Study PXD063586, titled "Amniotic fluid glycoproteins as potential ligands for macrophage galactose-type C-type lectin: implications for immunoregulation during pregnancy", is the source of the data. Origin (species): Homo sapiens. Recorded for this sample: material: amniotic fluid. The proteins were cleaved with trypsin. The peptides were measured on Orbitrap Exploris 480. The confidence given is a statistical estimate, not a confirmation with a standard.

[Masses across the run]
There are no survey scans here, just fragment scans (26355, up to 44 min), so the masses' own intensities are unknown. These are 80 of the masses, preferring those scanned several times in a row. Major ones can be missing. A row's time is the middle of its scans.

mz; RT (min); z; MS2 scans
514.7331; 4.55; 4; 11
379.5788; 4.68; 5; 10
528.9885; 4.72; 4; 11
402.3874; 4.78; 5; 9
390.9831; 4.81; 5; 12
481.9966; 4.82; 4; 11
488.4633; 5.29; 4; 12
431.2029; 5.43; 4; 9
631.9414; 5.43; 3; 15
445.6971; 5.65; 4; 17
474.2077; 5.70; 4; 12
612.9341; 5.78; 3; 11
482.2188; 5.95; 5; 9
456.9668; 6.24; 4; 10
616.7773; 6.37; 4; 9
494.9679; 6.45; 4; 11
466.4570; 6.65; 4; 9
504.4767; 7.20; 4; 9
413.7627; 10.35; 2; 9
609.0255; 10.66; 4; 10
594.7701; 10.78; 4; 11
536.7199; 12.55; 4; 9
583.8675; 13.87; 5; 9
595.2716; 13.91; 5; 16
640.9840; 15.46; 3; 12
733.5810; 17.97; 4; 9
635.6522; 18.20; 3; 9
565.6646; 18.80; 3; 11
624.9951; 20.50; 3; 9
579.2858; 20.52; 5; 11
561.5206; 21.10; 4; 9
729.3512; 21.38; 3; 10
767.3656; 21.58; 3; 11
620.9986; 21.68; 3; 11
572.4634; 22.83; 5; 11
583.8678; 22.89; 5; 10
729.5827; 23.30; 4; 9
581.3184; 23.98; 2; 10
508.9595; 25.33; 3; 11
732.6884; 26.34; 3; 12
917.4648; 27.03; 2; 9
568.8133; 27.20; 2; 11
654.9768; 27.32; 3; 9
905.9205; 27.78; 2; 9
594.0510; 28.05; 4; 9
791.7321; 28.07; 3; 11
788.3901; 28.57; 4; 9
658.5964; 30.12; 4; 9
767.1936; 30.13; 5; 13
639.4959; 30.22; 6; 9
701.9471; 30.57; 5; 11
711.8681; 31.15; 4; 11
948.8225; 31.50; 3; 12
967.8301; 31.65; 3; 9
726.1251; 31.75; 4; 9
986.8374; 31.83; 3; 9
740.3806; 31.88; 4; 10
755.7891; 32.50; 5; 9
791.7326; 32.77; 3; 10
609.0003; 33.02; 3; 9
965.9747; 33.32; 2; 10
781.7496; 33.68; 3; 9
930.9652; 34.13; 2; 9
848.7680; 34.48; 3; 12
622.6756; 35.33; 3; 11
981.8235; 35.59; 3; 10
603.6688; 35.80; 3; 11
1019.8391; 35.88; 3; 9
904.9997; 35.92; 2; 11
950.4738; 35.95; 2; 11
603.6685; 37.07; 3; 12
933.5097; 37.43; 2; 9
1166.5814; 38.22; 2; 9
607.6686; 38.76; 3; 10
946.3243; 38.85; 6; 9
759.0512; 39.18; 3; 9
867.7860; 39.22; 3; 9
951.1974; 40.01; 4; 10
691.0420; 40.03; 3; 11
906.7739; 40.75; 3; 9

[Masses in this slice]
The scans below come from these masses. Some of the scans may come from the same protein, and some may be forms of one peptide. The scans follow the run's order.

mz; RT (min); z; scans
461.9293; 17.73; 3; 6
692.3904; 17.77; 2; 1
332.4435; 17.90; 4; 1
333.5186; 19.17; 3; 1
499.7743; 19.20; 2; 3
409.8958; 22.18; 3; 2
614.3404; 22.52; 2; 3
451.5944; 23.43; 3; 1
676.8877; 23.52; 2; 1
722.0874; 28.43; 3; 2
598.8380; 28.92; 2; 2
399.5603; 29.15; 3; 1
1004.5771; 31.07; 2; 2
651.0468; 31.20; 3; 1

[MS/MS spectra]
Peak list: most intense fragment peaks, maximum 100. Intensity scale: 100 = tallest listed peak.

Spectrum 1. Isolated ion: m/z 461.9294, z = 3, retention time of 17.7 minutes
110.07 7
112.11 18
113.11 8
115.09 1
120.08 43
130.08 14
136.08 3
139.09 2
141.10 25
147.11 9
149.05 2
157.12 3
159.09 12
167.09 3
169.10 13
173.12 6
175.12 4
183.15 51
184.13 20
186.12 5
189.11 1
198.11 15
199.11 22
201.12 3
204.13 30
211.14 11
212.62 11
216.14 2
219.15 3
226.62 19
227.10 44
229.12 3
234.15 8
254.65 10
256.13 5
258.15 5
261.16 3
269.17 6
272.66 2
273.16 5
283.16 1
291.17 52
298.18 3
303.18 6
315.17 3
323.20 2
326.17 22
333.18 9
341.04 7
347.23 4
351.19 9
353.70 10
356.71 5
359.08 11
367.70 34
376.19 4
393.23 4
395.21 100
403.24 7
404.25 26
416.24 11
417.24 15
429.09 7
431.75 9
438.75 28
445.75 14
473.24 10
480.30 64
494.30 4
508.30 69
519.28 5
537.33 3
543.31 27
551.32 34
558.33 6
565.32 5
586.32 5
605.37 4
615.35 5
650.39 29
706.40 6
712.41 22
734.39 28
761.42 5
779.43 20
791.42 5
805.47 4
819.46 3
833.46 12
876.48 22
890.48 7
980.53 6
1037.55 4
Top candidate: not identified

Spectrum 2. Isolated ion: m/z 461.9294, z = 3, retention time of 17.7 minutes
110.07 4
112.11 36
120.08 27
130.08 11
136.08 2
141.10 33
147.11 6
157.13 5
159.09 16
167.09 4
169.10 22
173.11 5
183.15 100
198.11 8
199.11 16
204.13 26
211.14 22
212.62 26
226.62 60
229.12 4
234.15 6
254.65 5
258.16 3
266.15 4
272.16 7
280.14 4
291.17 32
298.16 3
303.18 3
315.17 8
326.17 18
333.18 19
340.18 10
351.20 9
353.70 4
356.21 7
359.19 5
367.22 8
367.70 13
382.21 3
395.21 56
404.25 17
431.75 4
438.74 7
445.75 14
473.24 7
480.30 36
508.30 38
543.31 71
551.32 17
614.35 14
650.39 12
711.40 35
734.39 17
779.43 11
Top candidate: unknown

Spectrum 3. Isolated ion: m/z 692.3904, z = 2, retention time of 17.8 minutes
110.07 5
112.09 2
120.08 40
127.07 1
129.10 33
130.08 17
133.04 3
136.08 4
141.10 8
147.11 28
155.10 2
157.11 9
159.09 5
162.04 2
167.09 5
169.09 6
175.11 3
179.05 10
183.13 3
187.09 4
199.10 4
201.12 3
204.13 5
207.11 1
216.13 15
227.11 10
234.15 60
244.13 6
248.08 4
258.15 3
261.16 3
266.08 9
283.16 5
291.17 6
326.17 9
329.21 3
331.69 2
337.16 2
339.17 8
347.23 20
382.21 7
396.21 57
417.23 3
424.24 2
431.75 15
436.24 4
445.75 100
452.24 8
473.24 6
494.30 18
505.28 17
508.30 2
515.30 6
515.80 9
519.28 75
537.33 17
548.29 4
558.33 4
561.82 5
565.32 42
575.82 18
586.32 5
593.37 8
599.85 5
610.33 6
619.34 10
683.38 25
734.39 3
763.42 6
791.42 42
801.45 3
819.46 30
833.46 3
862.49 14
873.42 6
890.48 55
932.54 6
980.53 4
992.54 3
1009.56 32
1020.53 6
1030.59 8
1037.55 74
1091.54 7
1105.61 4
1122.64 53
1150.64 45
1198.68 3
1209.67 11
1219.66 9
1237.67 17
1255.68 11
Top candidate: RTH(+57.02)LPEVFLSK
P(correct): 70%
Assigned peaks:
110.07: H immonium
112.09: R-NH3 immonium
120.08: F immonium
129.10: y1-H2O
130.08: y1-NH3
147.11: y1
216.13: y2-H2O
234.15: y2
261.16: int(FL)
326.17: int(PEV)
331.69: b5^2
347.23: y3
396.21: b6^2
424.24: a3
445.75: b7^2
452.24: b3
473.24: int(PEVF)
494.30: y4
519.28: b8^2
537.33: a4
548.29: b4-NH3
565.32: b4
575.82: b9^2
586.32: int(PEVFL)
593.37: y5
610.33: b10-H2O^2
619.34: b10^2
683.38: prec-H2O^2
763.42: a6
791.42: b6
801.45: y7-H2O
819.46: y7
862.49: a7
890.48: b7
932.54: y8
1009.56: a8
1020.53: b8-NH3
1037.55: b8
1122.64: a9
1150.64: b9
1209.67: y10-H2O
1219.66: b10-H2O
1237.67: b10

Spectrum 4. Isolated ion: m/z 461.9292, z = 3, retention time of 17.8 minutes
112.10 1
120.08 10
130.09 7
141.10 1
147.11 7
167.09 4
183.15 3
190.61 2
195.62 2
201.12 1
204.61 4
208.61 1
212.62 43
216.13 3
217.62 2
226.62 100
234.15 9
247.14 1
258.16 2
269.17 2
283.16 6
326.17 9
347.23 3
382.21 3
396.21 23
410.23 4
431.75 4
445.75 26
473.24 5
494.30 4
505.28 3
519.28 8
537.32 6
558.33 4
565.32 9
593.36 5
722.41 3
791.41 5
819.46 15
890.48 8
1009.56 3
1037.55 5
Top candidate: RTH(+57.02)LPEVFLSK
P(correct): 90%
Assigned peaks:
120.08: F immonium
130.09: y1-NH3
147.11: y1
201.12: int(LS)
216.13: y2-H2O
217.62: b3-H2O^2
226.62: b3^2
234.15: y2
247.14: int(VF)
258.16: b2
283.16: b4^2
326.17: int(PEV)
347.23: y3
396.21: b6^2
410.23: y7^2
445.75: b7^2
473.24: int(PEVF)
494.30: y4
519.28: b8^2
537.32: a4
565.32: b4
593.36: y5
722.41: y6
791.41: b6
819.46: y7
890.48: b7
1009.56: a8
1037.55: b8

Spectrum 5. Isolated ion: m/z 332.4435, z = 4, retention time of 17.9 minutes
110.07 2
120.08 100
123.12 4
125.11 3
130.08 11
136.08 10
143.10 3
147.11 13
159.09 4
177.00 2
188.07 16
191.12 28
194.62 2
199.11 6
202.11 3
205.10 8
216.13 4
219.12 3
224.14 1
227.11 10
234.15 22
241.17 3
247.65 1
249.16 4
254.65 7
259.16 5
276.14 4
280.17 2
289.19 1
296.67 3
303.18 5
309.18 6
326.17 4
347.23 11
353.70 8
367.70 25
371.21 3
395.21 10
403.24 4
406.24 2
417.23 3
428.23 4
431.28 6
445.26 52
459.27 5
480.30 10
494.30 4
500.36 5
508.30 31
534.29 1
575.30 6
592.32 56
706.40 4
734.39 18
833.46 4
Against scan 4, this peptide measures about 57.02 Da lighter. Recurring here: scan 4's y1, y2, y3 and y4. Moved by the same mass, divided by the ion's charge: that scan's b4 to 508.30, b4^2 to 254.65, b6 to 734.39, b6^2 to 367.70, b7 to 833.46.
Top candidate: RTHLPEVFLSK
P(correct): 99%
Assigned peaks:
110.07: H immonium
120.08: F immonium
147.11: y1
216.13: y2-H2O
234.15: y2
247.65: y4^2
254.65: b4^2
303.18: b5^2
326.17: int(PEV)
347.23: y3
367.70: b6^2
395.21: b3
417.23: b7^2
480.30: a4
494.30: y4
508.30: b4
706.40: a6
734.39: b6
833.46: b7

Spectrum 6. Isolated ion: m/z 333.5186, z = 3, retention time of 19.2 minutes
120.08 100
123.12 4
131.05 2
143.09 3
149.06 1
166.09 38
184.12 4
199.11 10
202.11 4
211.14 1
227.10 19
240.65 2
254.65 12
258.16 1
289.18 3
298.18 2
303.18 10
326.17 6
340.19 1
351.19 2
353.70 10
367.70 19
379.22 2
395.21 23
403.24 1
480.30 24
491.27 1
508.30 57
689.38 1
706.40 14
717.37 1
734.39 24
Relative to scan 5, the neutral mass is about 328.21 Da lighter. Recurring here: that scan's b3, b4, b4^2, b5^2, b6 and b6^2. Shifted by that mass: scan 5's y4 to 166.09 (y1 here).
Top candidate: RTHLPEVF
P(correct): 99%
Assigned peaks:
120.08: F immonium
166.09: y1
199.11: int(PE-CO)
211.14: int(LP)
227.10: int(PE)
254.65: b4^2
258.16: b2
303.18: b5^2
326.17: int(PEV)
340.19: int(LPE)
367.70: b6^2
395.21: b3
480.30: a4
491.27: b4-NH3
508.30: b4
706.40: a6
717.37: b6-NH3
734.39: b6

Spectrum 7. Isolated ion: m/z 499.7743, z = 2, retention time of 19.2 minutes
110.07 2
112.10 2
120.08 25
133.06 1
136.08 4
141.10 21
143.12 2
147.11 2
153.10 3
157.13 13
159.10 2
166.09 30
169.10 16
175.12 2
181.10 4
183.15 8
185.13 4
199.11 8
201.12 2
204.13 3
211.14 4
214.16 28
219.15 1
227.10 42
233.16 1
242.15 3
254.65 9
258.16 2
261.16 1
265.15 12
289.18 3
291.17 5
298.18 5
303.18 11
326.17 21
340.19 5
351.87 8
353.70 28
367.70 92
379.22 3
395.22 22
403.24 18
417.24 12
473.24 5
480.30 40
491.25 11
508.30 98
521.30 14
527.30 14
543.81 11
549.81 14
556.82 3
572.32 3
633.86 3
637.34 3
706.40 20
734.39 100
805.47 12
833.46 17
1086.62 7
Same neutral mass as scan 6, at another charge and at about the same time. Recurring here: scan 6's b2, b3, b4, b4^2, b5^2, b6, b6^2 and y1.
Top candidate: RTHLPEVF
P(correct): 99%
Assigned peaks:
110.07: H immonium
120.08: F immonium
166.09: y1
199.11: int(PE-CO)
211.14: int(LP)
227.10: int(PE)
254.65: b4^2
258.16: b2
265.15: y2
303.18: b5^2
326.17: int(PEV)
340.19: int(LPE)
367.70: b6^2
395.22: b3
417.24: b7^2
473.24: y4-H2O
480.30: a4
491.25: y4
508.30: b4
706.40: a6
734.39: b6
805.47: a7
833.46: b7

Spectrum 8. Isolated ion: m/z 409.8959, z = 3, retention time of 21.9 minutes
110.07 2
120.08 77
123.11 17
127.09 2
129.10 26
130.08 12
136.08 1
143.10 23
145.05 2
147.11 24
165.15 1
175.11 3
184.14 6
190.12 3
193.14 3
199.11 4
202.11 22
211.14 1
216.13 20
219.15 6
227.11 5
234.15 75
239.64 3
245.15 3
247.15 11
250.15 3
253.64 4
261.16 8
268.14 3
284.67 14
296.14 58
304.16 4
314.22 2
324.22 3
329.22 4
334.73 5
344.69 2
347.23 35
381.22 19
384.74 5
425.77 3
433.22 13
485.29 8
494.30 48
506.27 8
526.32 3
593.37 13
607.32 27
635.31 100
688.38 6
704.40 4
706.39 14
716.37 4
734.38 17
Relative to scan 5, the neutral mass is about 99.08 Da lighter. Recurring here: that scan's y1, y2, y3 and y4. Shifted by that mass, divided by the ion's charge: scan 5's b3 to 296.14 (b2 here), b5^2 to 253.64 (b4^2 here), b6 to 635.31 (b5 here), b7 to 734.38 (b6 here).
Top candidate: (+57.02)-THLPEVFLSK
P(correct): 50%
Other contenders: TH(+57.02)LPEVFLSK - 20%
Assigned peaks under the best match:
110.07: H immonium
120.08: F immonium
129.10: y1-H2O
130.08: y1-NH3
147.11: y1
211.14: int(LP)
216.13: y2-H2O
219.15: int(VF-CO)
234.15: y2
247.15: int(VF)
253.64: b4^2
261.16: int(FL)
268.14: a2
296.14: b2
329.22: y3-H2O
347.23: y3
381.22: a3
494.30: y4
506.27: b4
593.37: y5
607.32: a5
635.31: b5
704.40: y6-H2O
706.39: a6
716.37: b6-H2O
734.38: b6

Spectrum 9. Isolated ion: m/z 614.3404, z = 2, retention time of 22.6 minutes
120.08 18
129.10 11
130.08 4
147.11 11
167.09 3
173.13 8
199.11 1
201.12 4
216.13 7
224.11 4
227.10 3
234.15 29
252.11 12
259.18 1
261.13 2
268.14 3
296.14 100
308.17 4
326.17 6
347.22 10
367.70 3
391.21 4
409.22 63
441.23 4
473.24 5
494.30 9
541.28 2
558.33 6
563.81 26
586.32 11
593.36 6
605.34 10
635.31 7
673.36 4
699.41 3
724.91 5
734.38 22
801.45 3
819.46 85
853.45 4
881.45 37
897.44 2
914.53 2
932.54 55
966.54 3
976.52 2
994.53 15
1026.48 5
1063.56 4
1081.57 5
Relative to scan 5, the neutral mass is about 99.08 Da lighter. Shared peaks include that scan's y1, y2 and y4. Shifted by that mass, divided by the ion's charge: scan 5's b3 to 296.14 (b2 here), b4 to 409.22 (b3 here), b6 to 635.31 (b5 here), b7 to 734.38 (b6 here), b7^2 to 367.70 (b6^2 here).
Top candidate: TH(+57.02)LPEVFLSK
P(correct): 75%
Assigned peaks:
120.08: F immonium
129.10: y1-H2O
147.11: y1
173.13: int(LS-CO)
199.11: int(PE-CO)
201.12: int(LS)
216.13: y2-H2O
227.10: int(PE)
234.15: y2
268.14: a2
296.14: b2
308.17: int(H(+57.02)L)
326.17: int(PEV)
367.70: b6^2
391.21: b3-H2O
409.22: b3
441.23: b7^2
473.24: int(PEVF)
494.30: y4
541.28: b9^2
563.81: y9^2
586.32: int(PEVFL)
593.36: y5
605.34: prec-H2O^2
635.31: b5
673.36: int(PEVFLS)
734.38: b6
801.45: y7-H2O
819.46: y7
853.45: a7
881.45: b7
914.53: y8-H2O
932.54: y8
966.54: a8
976.52: b8-H2O
994.53: b8
1063.56: b9-H2O
1081.57: b9

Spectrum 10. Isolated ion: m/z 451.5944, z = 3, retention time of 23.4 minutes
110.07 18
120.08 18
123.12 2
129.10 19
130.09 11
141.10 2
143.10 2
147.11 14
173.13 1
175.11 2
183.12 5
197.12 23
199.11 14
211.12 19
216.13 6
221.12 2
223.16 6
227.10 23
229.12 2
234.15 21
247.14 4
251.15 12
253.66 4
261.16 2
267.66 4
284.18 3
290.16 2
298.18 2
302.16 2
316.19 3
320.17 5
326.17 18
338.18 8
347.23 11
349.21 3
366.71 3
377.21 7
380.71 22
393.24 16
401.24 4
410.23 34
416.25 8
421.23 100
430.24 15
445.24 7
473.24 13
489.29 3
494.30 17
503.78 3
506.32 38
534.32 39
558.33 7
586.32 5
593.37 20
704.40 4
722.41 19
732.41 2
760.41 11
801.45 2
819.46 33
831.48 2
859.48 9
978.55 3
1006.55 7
Compared with scan 5, the neutral mass is about 26.02 Da heavier. The peaks in common include that scan's y1, y2, y3 and y4. Shifted by that mass, divided by the ion's charge: scan 5's b3 to 421.23, b4 to 534.32, b4^2 to 267.66, b5^2 to 316.19, b6 to 760.41.
Top candidate: (+26.02)-RTHLPEVFLSK
P(correct): 85%
Assigned peaks:
110.07: H immonium
120.08: F immonium
129.10: y1-H2O
130.09: y1-NH3
147.11: y1
183.12: b1
199.11: int(PE-CO)
211.12: b3^2
216.13: y2-H2O
223.16: int(HL-CO)
227.10: int(PE)
229.12: int(EV)
234.15: y2
247.14: int(VF)
251.15: int(HL)
261.16: int(FL)
267.66: b4^2
316.19: b5^2
326.17: int(PEV)
347.23: y3
380.71: b6^2
393.24: a3
410.23: y7^2
421.23: b3
430.24: b7^2
473.24: int(PEVF)
494.30: y4
503.78: b8^2
506.32: a4
534.32: b4
586.32: int(PEVFL)
593.37: y5
704.40: y6-H2O
722.41: y6
760.41: b6
801.45: y7-H2O
819.46: y7
831.48: a7
859.48: b7
978.55: a8
1006.55: b8

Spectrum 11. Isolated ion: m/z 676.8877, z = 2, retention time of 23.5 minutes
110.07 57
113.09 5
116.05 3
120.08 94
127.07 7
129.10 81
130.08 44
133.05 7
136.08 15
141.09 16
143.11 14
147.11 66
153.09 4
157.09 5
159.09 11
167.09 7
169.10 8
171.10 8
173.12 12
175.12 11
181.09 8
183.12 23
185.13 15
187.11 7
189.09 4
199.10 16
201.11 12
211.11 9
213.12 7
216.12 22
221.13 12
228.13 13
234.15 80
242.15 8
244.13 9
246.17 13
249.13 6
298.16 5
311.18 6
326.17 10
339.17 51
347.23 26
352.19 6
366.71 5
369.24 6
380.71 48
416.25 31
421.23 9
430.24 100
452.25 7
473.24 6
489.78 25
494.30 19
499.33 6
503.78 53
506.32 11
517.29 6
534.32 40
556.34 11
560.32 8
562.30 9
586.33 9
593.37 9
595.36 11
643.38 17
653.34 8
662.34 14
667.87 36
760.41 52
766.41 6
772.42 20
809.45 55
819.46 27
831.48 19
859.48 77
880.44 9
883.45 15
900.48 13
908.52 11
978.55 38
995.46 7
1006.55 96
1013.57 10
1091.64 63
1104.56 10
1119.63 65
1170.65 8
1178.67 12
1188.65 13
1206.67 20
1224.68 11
The same neutral mass as scan 10, in a different charge state and at about the same time. Shared peaks include scan 10's b8, b8^2, y1, y2, y3, y4, y5 and y7.
Top candidate: (+26.02)-RTHLPEVFLSK
P(correct): 75%
Assigned peaks:
110.07: H immonium
120.08: F immonium
147.11: y1
234.15: y2
326.17: int(PEV)
347.23: y3
380.71: b6^2
421.23: b3
430.24: b7^2
473.24: int(PEVF)
494.30: y4
503.78: b8^2
506.32: a4
517.29: b4-NH3
534.32: b4
560.32: b9^2
586.33: int(PEVFL)
593.37: y5
760.41: b6
819.46: y7
831.48: a7
859.48: b7
978.55: a8
1006.55: b8
1091.64: a9
1119.63: b9
1170.65: y10
1178.67: a10
1188.65: b10-H2O
1206.67: b10

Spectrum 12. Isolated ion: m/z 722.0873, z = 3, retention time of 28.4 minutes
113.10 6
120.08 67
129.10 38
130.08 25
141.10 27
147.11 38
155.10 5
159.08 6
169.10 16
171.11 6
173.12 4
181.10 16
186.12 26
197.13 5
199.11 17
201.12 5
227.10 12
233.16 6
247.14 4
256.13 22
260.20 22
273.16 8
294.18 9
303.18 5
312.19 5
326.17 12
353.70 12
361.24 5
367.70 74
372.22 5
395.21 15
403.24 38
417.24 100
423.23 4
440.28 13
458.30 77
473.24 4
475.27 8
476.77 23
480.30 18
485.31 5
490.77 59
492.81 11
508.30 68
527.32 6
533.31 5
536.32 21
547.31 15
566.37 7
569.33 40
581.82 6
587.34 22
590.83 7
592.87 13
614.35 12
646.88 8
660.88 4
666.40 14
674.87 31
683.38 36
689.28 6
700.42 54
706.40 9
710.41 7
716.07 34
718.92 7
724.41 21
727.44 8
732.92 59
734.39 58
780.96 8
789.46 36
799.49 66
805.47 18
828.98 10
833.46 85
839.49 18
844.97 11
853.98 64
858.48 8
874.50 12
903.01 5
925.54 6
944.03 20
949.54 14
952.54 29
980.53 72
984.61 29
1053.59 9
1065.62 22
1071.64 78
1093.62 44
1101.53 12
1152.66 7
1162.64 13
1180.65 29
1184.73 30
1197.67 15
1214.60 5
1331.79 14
Against scan 5, this peptide measures about 837.50 Da heavier. Recurring here: that scan's b3, b4, b5^2, b6, b6^2, b7, b7^2 and y1. Moved by the same mass, divided by the ion's charge: that scan's y2 to 1071.64 (y9 here), y3 to 1184.73 (y10 here), y4 to 1331.79 (y11 here), y4^2 to 666.40 (y11^2 here).
Top candidate: RTHLPEVFLSK(+57.02)VLEPTLK
P(correct): 90%
Assigned peaks:
120.08: F immonium
129.10: y1-H2O
130.08: y1-NH3
147.11: y1
171.11: int(PT-CO)
181.10: int(PT-H2O)
199.11: int(PT)
227.10: int(PE)
247.14: int(VF)
260.20: y2
273.16: int(SK(+57.02))
294.18: int(PTL-H2O)
303.18: b5^2
312.19: int(PTL)
326.17: int(PEV)
361.24: y3
367.70: b6^2
372.22: int(SK(+57.02)V)
395.21: b3
417.24: b7^2
440.28: y4-H2O
458.30: y4
473.24: int(PEVF)
480.30: a4
485.31: int(LSK(+57.02)V)
490.77: b8^2
492.81: y8^2
508.30: b4
527.32: y9-H2O^2
536.32: y9^2
547.31: b9^2
569.33: y5-H2O
581.82: b10-H2O^2
587.34: y5
590.83: b10^2
592.87: y10^2
666.40: y11^2
674.87: b11-NH3^2
683.38: b11^2
700.42: y6
706.40: a6
724.41: b12-NH3^2
732.92: b12^2
734.39: b6
789.46: b13^2
799.49: y7
805.47: a7
828.98: y14^2
833.46: b7
844.97: b14-H2O^2
853.98: b14^2
944.03: b16-H2O^2
952.54: a8
980.53: b8
984.61: y8
1065.62: a9
1071.64: y9
1093.62: b9
1152.66: a10
1162.64: b10-H2O
1180.65: b10
1184.73: y10
1331.79: y11

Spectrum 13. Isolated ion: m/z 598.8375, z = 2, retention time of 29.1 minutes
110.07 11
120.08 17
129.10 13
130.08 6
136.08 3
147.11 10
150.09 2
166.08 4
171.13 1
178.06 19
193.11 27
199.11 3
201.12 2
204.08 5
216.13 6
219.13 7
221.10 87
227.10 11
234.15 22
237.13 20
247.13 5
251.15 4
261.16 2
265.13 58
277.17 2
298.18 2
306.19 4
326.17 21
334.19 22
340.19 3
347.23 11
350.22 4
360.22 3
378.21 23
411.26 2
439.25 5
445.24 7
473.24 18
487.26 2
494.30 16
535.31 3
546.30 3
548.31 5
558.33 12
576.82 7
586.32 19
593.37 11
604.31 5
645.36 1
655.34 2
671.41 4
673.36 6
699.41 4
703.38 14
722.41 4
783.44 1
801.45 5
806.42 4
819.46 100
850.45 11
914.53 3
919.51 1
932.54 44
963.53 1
Relative to scan 10, this peptide measures about 156.10 Da lighter. The peaks in common include that scan's y1, y2, y3, y4, y5, y6 and y7. Shifted by that mass: scan 10's b3 to 265.13 (b2 here), b4 to 378.21 (b3 here), b6 to 604.31 (b5 here), b7 to 703.38 (b6 here), b8 to 850.45 (b7 here).
Top candidate: (+26.02)-THLPEVFLSK
P(correct): 65%
Assigned peaks:
110.07: H immonium
120.08: F immonium
129.10: y1-H2O
130.08: y1-NH3
147.11: y1
199.11: int(PE-CO)
201.12: int(LS)
216.13: y2-H2O
227.10: int(PE)
234.15: y2
237.13: a2
251.15: int(HL)
261.16: int(FL)
265.13: b2
326.17: int(PEV)
340.19: int(LPE)
347.23: y3
350.22: a3
378.21: b3
439.25: int(LPEV)
473.24: int(PEVF)
494.30: y4
535.31: y9^2
586.32: int(PEVFL)
593.37: y5
604.31: b5
673.36: int(PEVFLS)
703.38: b6
722.41: y6
801.45: y7-H2O
819.46: y7
850.45: b7
914.53: y8-H2O
932.54: y8
963.53: b8

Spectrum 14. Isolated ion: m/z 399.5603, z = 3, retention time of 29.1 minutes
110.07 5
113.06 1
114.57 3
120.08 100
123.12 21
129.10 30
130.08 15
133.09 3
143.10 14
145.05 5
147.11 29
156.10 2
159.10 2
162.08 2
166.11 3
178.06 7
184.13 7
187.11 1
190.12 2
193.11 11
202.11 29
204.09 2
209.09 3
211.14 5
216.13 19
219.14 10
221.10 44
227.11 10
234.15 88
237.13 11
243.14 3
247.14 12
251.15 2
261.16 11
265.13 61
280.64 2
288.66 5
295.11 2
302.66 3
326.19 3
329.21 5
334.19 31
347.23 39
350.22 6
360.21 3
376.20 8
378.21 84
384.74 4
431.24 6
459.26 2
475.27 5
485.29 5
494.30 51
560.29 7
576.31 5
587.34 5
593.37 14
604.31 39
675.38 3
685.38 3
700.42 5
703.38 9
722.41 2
Compared with scan 10, this peptide measures about 156.10 Da lighter. Shared peaks include scan 10's y1, y2, y3, y4, y5 and y6. Moved by the same mass, divided by the ion's charge: scan 10's b3 to 265.13 (b2 here), b4 to 378.21 (b3 here), b6 to 604.31 (b5 here), b6^2 to 302.66 (b5^2 here), b7 to 703.38 (b6 here).
Top candidate: (+26.02)-THLPEVFLSK
P(correct): 80%
Assigned peaks:
120.08: F immonium
129.10: y1-H2O
147.11: y1
216.13: y2-H2O
234.15: y2
251.15: int(HL)
265.13: b2
302.66: b5^2
347.23: y3
350.22: a3
378.21: b3
475.27: b4
494.30: y4
576.31: a5
593.37: y5
604.31: b5
675.38: a6
703.38: b6
722.41: y6

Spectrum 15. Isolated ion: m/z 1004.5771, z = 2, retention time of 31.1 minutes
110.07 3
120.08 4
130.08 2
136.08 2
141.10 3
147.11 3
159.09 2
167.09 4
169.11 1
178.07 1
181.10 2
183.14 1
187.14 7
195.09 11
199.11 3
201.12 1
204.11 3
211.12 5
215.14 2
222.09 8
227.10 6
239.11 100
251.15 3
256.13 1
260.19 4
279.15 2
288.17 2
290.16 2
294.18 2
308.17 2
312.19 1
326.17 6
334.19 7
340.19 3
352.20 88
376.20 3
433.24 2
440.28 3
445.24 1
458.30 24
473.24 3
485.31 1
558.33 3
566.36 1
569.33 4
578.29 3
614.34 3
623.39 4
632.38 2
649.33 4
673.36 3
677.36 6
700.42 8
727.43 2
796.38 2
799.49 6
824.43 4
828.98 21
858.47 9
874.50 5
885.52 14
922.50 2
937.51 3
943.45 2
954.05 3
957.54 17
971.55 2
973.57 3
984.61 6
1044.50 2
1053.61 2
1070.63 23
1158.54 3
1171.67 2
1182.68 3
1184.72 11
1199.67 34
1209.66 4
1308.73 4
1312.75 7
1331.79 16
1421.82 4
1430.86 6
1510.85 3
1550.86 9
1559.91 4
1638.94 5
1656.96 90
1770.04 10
Compared with scan 12, this peptide measures about 156.10 Da lighter. The peaks in common include scan 12's y2, y4, y6, y7, y8, y10, y11 and y14^2. Shifted by that mass: scan 12's b3 to 239.11 (b2 here), b4 to 352.20 (b3 here), b6 to 578.29 (b5 here), b7 to 677.36 (b6 here), b8 to 824.43 (b7 here).
Top candidate: THLPEVFLSK(+57.02)VLEPTLK
P(correct): 90%
Assigned peaks:
110.07: H immonium
120.08: F immonium
147.11: y1
215.14: int(TL)
227.10: int(PE)
239.11: b2
260.19: y2
326.17: int(PEV)
334.19: b3-H2O
340.19: int(LPE)
352.20: b3
440.28: y4-H2O
458.30: y4
473.24: int(PEVF)
485.31: int(LSK(+57.02)V)
569.33: y5-H2O
578.29: b5
673.36: int(PEVFLS)
677.36: b6
700.42: y6
799.49: y7
824.43: b7
828.98: y14^2
885.52: y15^2
937.51: b8
954.05: y16^2
984.61: y8
1184.72: y10
1209.66: b10
1308.73: b11
1331.79: y11
1421.82: b12
1430.86: y12
1550.86: b13
1559.91: y13
1638.94: y14-H2O
1656.96: y14
1770.04: y15

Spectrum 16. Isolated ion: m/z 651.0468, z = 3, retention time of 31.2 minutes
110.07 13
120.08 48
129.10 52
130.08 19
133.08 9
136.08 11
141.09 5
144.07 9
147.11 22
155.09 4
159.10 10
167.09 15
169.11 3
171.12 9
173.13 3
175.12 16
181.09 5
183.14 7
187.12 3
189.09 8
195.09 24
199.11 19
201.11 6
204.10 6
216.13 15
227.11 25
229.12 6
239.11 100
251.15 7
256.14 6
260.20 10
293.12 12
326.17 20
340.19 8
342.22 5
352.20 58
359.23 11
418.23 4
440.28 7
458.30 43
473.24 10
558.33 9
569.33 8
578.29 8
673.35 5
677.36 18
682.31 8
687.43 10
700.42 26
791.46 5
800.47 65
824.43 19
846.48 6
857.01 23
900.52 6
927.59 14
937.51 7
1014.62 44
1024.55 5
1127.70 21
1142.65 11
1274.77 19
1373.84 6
Against scan 15, the neutral mass is about 57.02 Da lighter. The peaks in common include that scan's b5, b6, b7, b8, y1, y2, y4 and y6. Shifted by that mass, divided by the ion's charge: that scan's y8 to 927.59, y10 to 1127.70, y11 to 1274.77, y12 to 1373.84, y14^2 to 800.47.
Top candidate: THLPEVFLSKVLEPTLK
P(correct): 99%
Assigned peaks:
110.07: H immonium
120.08: F immonium
129.10: y1-H2O
147.11: y1
199.11: int(PT)
229.12: int(EV)
239.11: b2
251.15: int(HL)
260.20: y2
326.17: int(PEV)
340.19: int(LPE)
352.20: b3
440.28: y4-H2O
458.30: y4
473.24: int(PEVF)
569.33: y5-H2O
578.29: b5
673.35: int(PEVFLS)
677.36: b6
687.43: y12^2
700.42: y6
791.46: y14-H2O^2
800.47: y14^2
824.43: b7
846.48: b15^2
857.01: y15^2
927.59: y8
937.51: b8
1014.62: y9
1024.55: b9
1127.70: y10
1274.77: y11
1373.84: y12

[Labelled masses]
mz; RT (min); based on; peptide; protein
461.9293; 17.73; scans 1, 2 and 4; RTH(+57.02)LPEVFLSK; GC
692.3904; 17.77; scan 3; RTH(+57.02)LPEVFLSK (uncertain); GC, if the peptide is right
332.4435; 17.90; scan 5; RTHLPEVFLSK; GC
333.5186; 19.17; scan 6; RTHLPEVF; GC
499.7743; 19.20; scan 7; RTHLPEVF; GC
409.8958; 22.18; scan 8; (+57.02)-THLPEVFLSK (uncertain); GC, if the peptide is right
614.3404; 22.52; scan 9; TH(+57.02)LPEVFLSK (uncertain); GC, if the peptide is right
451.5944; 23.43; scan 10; (+26.02)-RTHLPEVFLSK; GC
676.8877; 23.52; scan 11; (+26.02)-RTHLPEVFLSK (uncertain); GC, if the peptide is right
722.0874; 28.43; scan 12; RTHLPEVFLSK(+57.02)VLEPTLK; GC
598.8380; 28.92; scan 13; (+26.02)-THLPEVFLSK (uncertain); GC, if the peptide is right
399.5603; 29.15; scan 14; (+26.02)-THLPEVFLSK (uncertain); GC, if the peptide is right
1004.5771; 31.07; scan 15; THLPEVFLSK(+57.02)VLEPTLK; GC
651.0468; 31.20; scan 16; THLPEVFLSKVLEPTLK; GC

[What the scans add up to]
- Scans 4, 5, 6, 7, 10, 12, 15 and 16: 4 peptides of Vitamin D-binding protein (GC, P02774). These scans cover residues 353-370 of its 474 residues. Scans 3, 8, 9, 11, 13 and 14 may belong here too.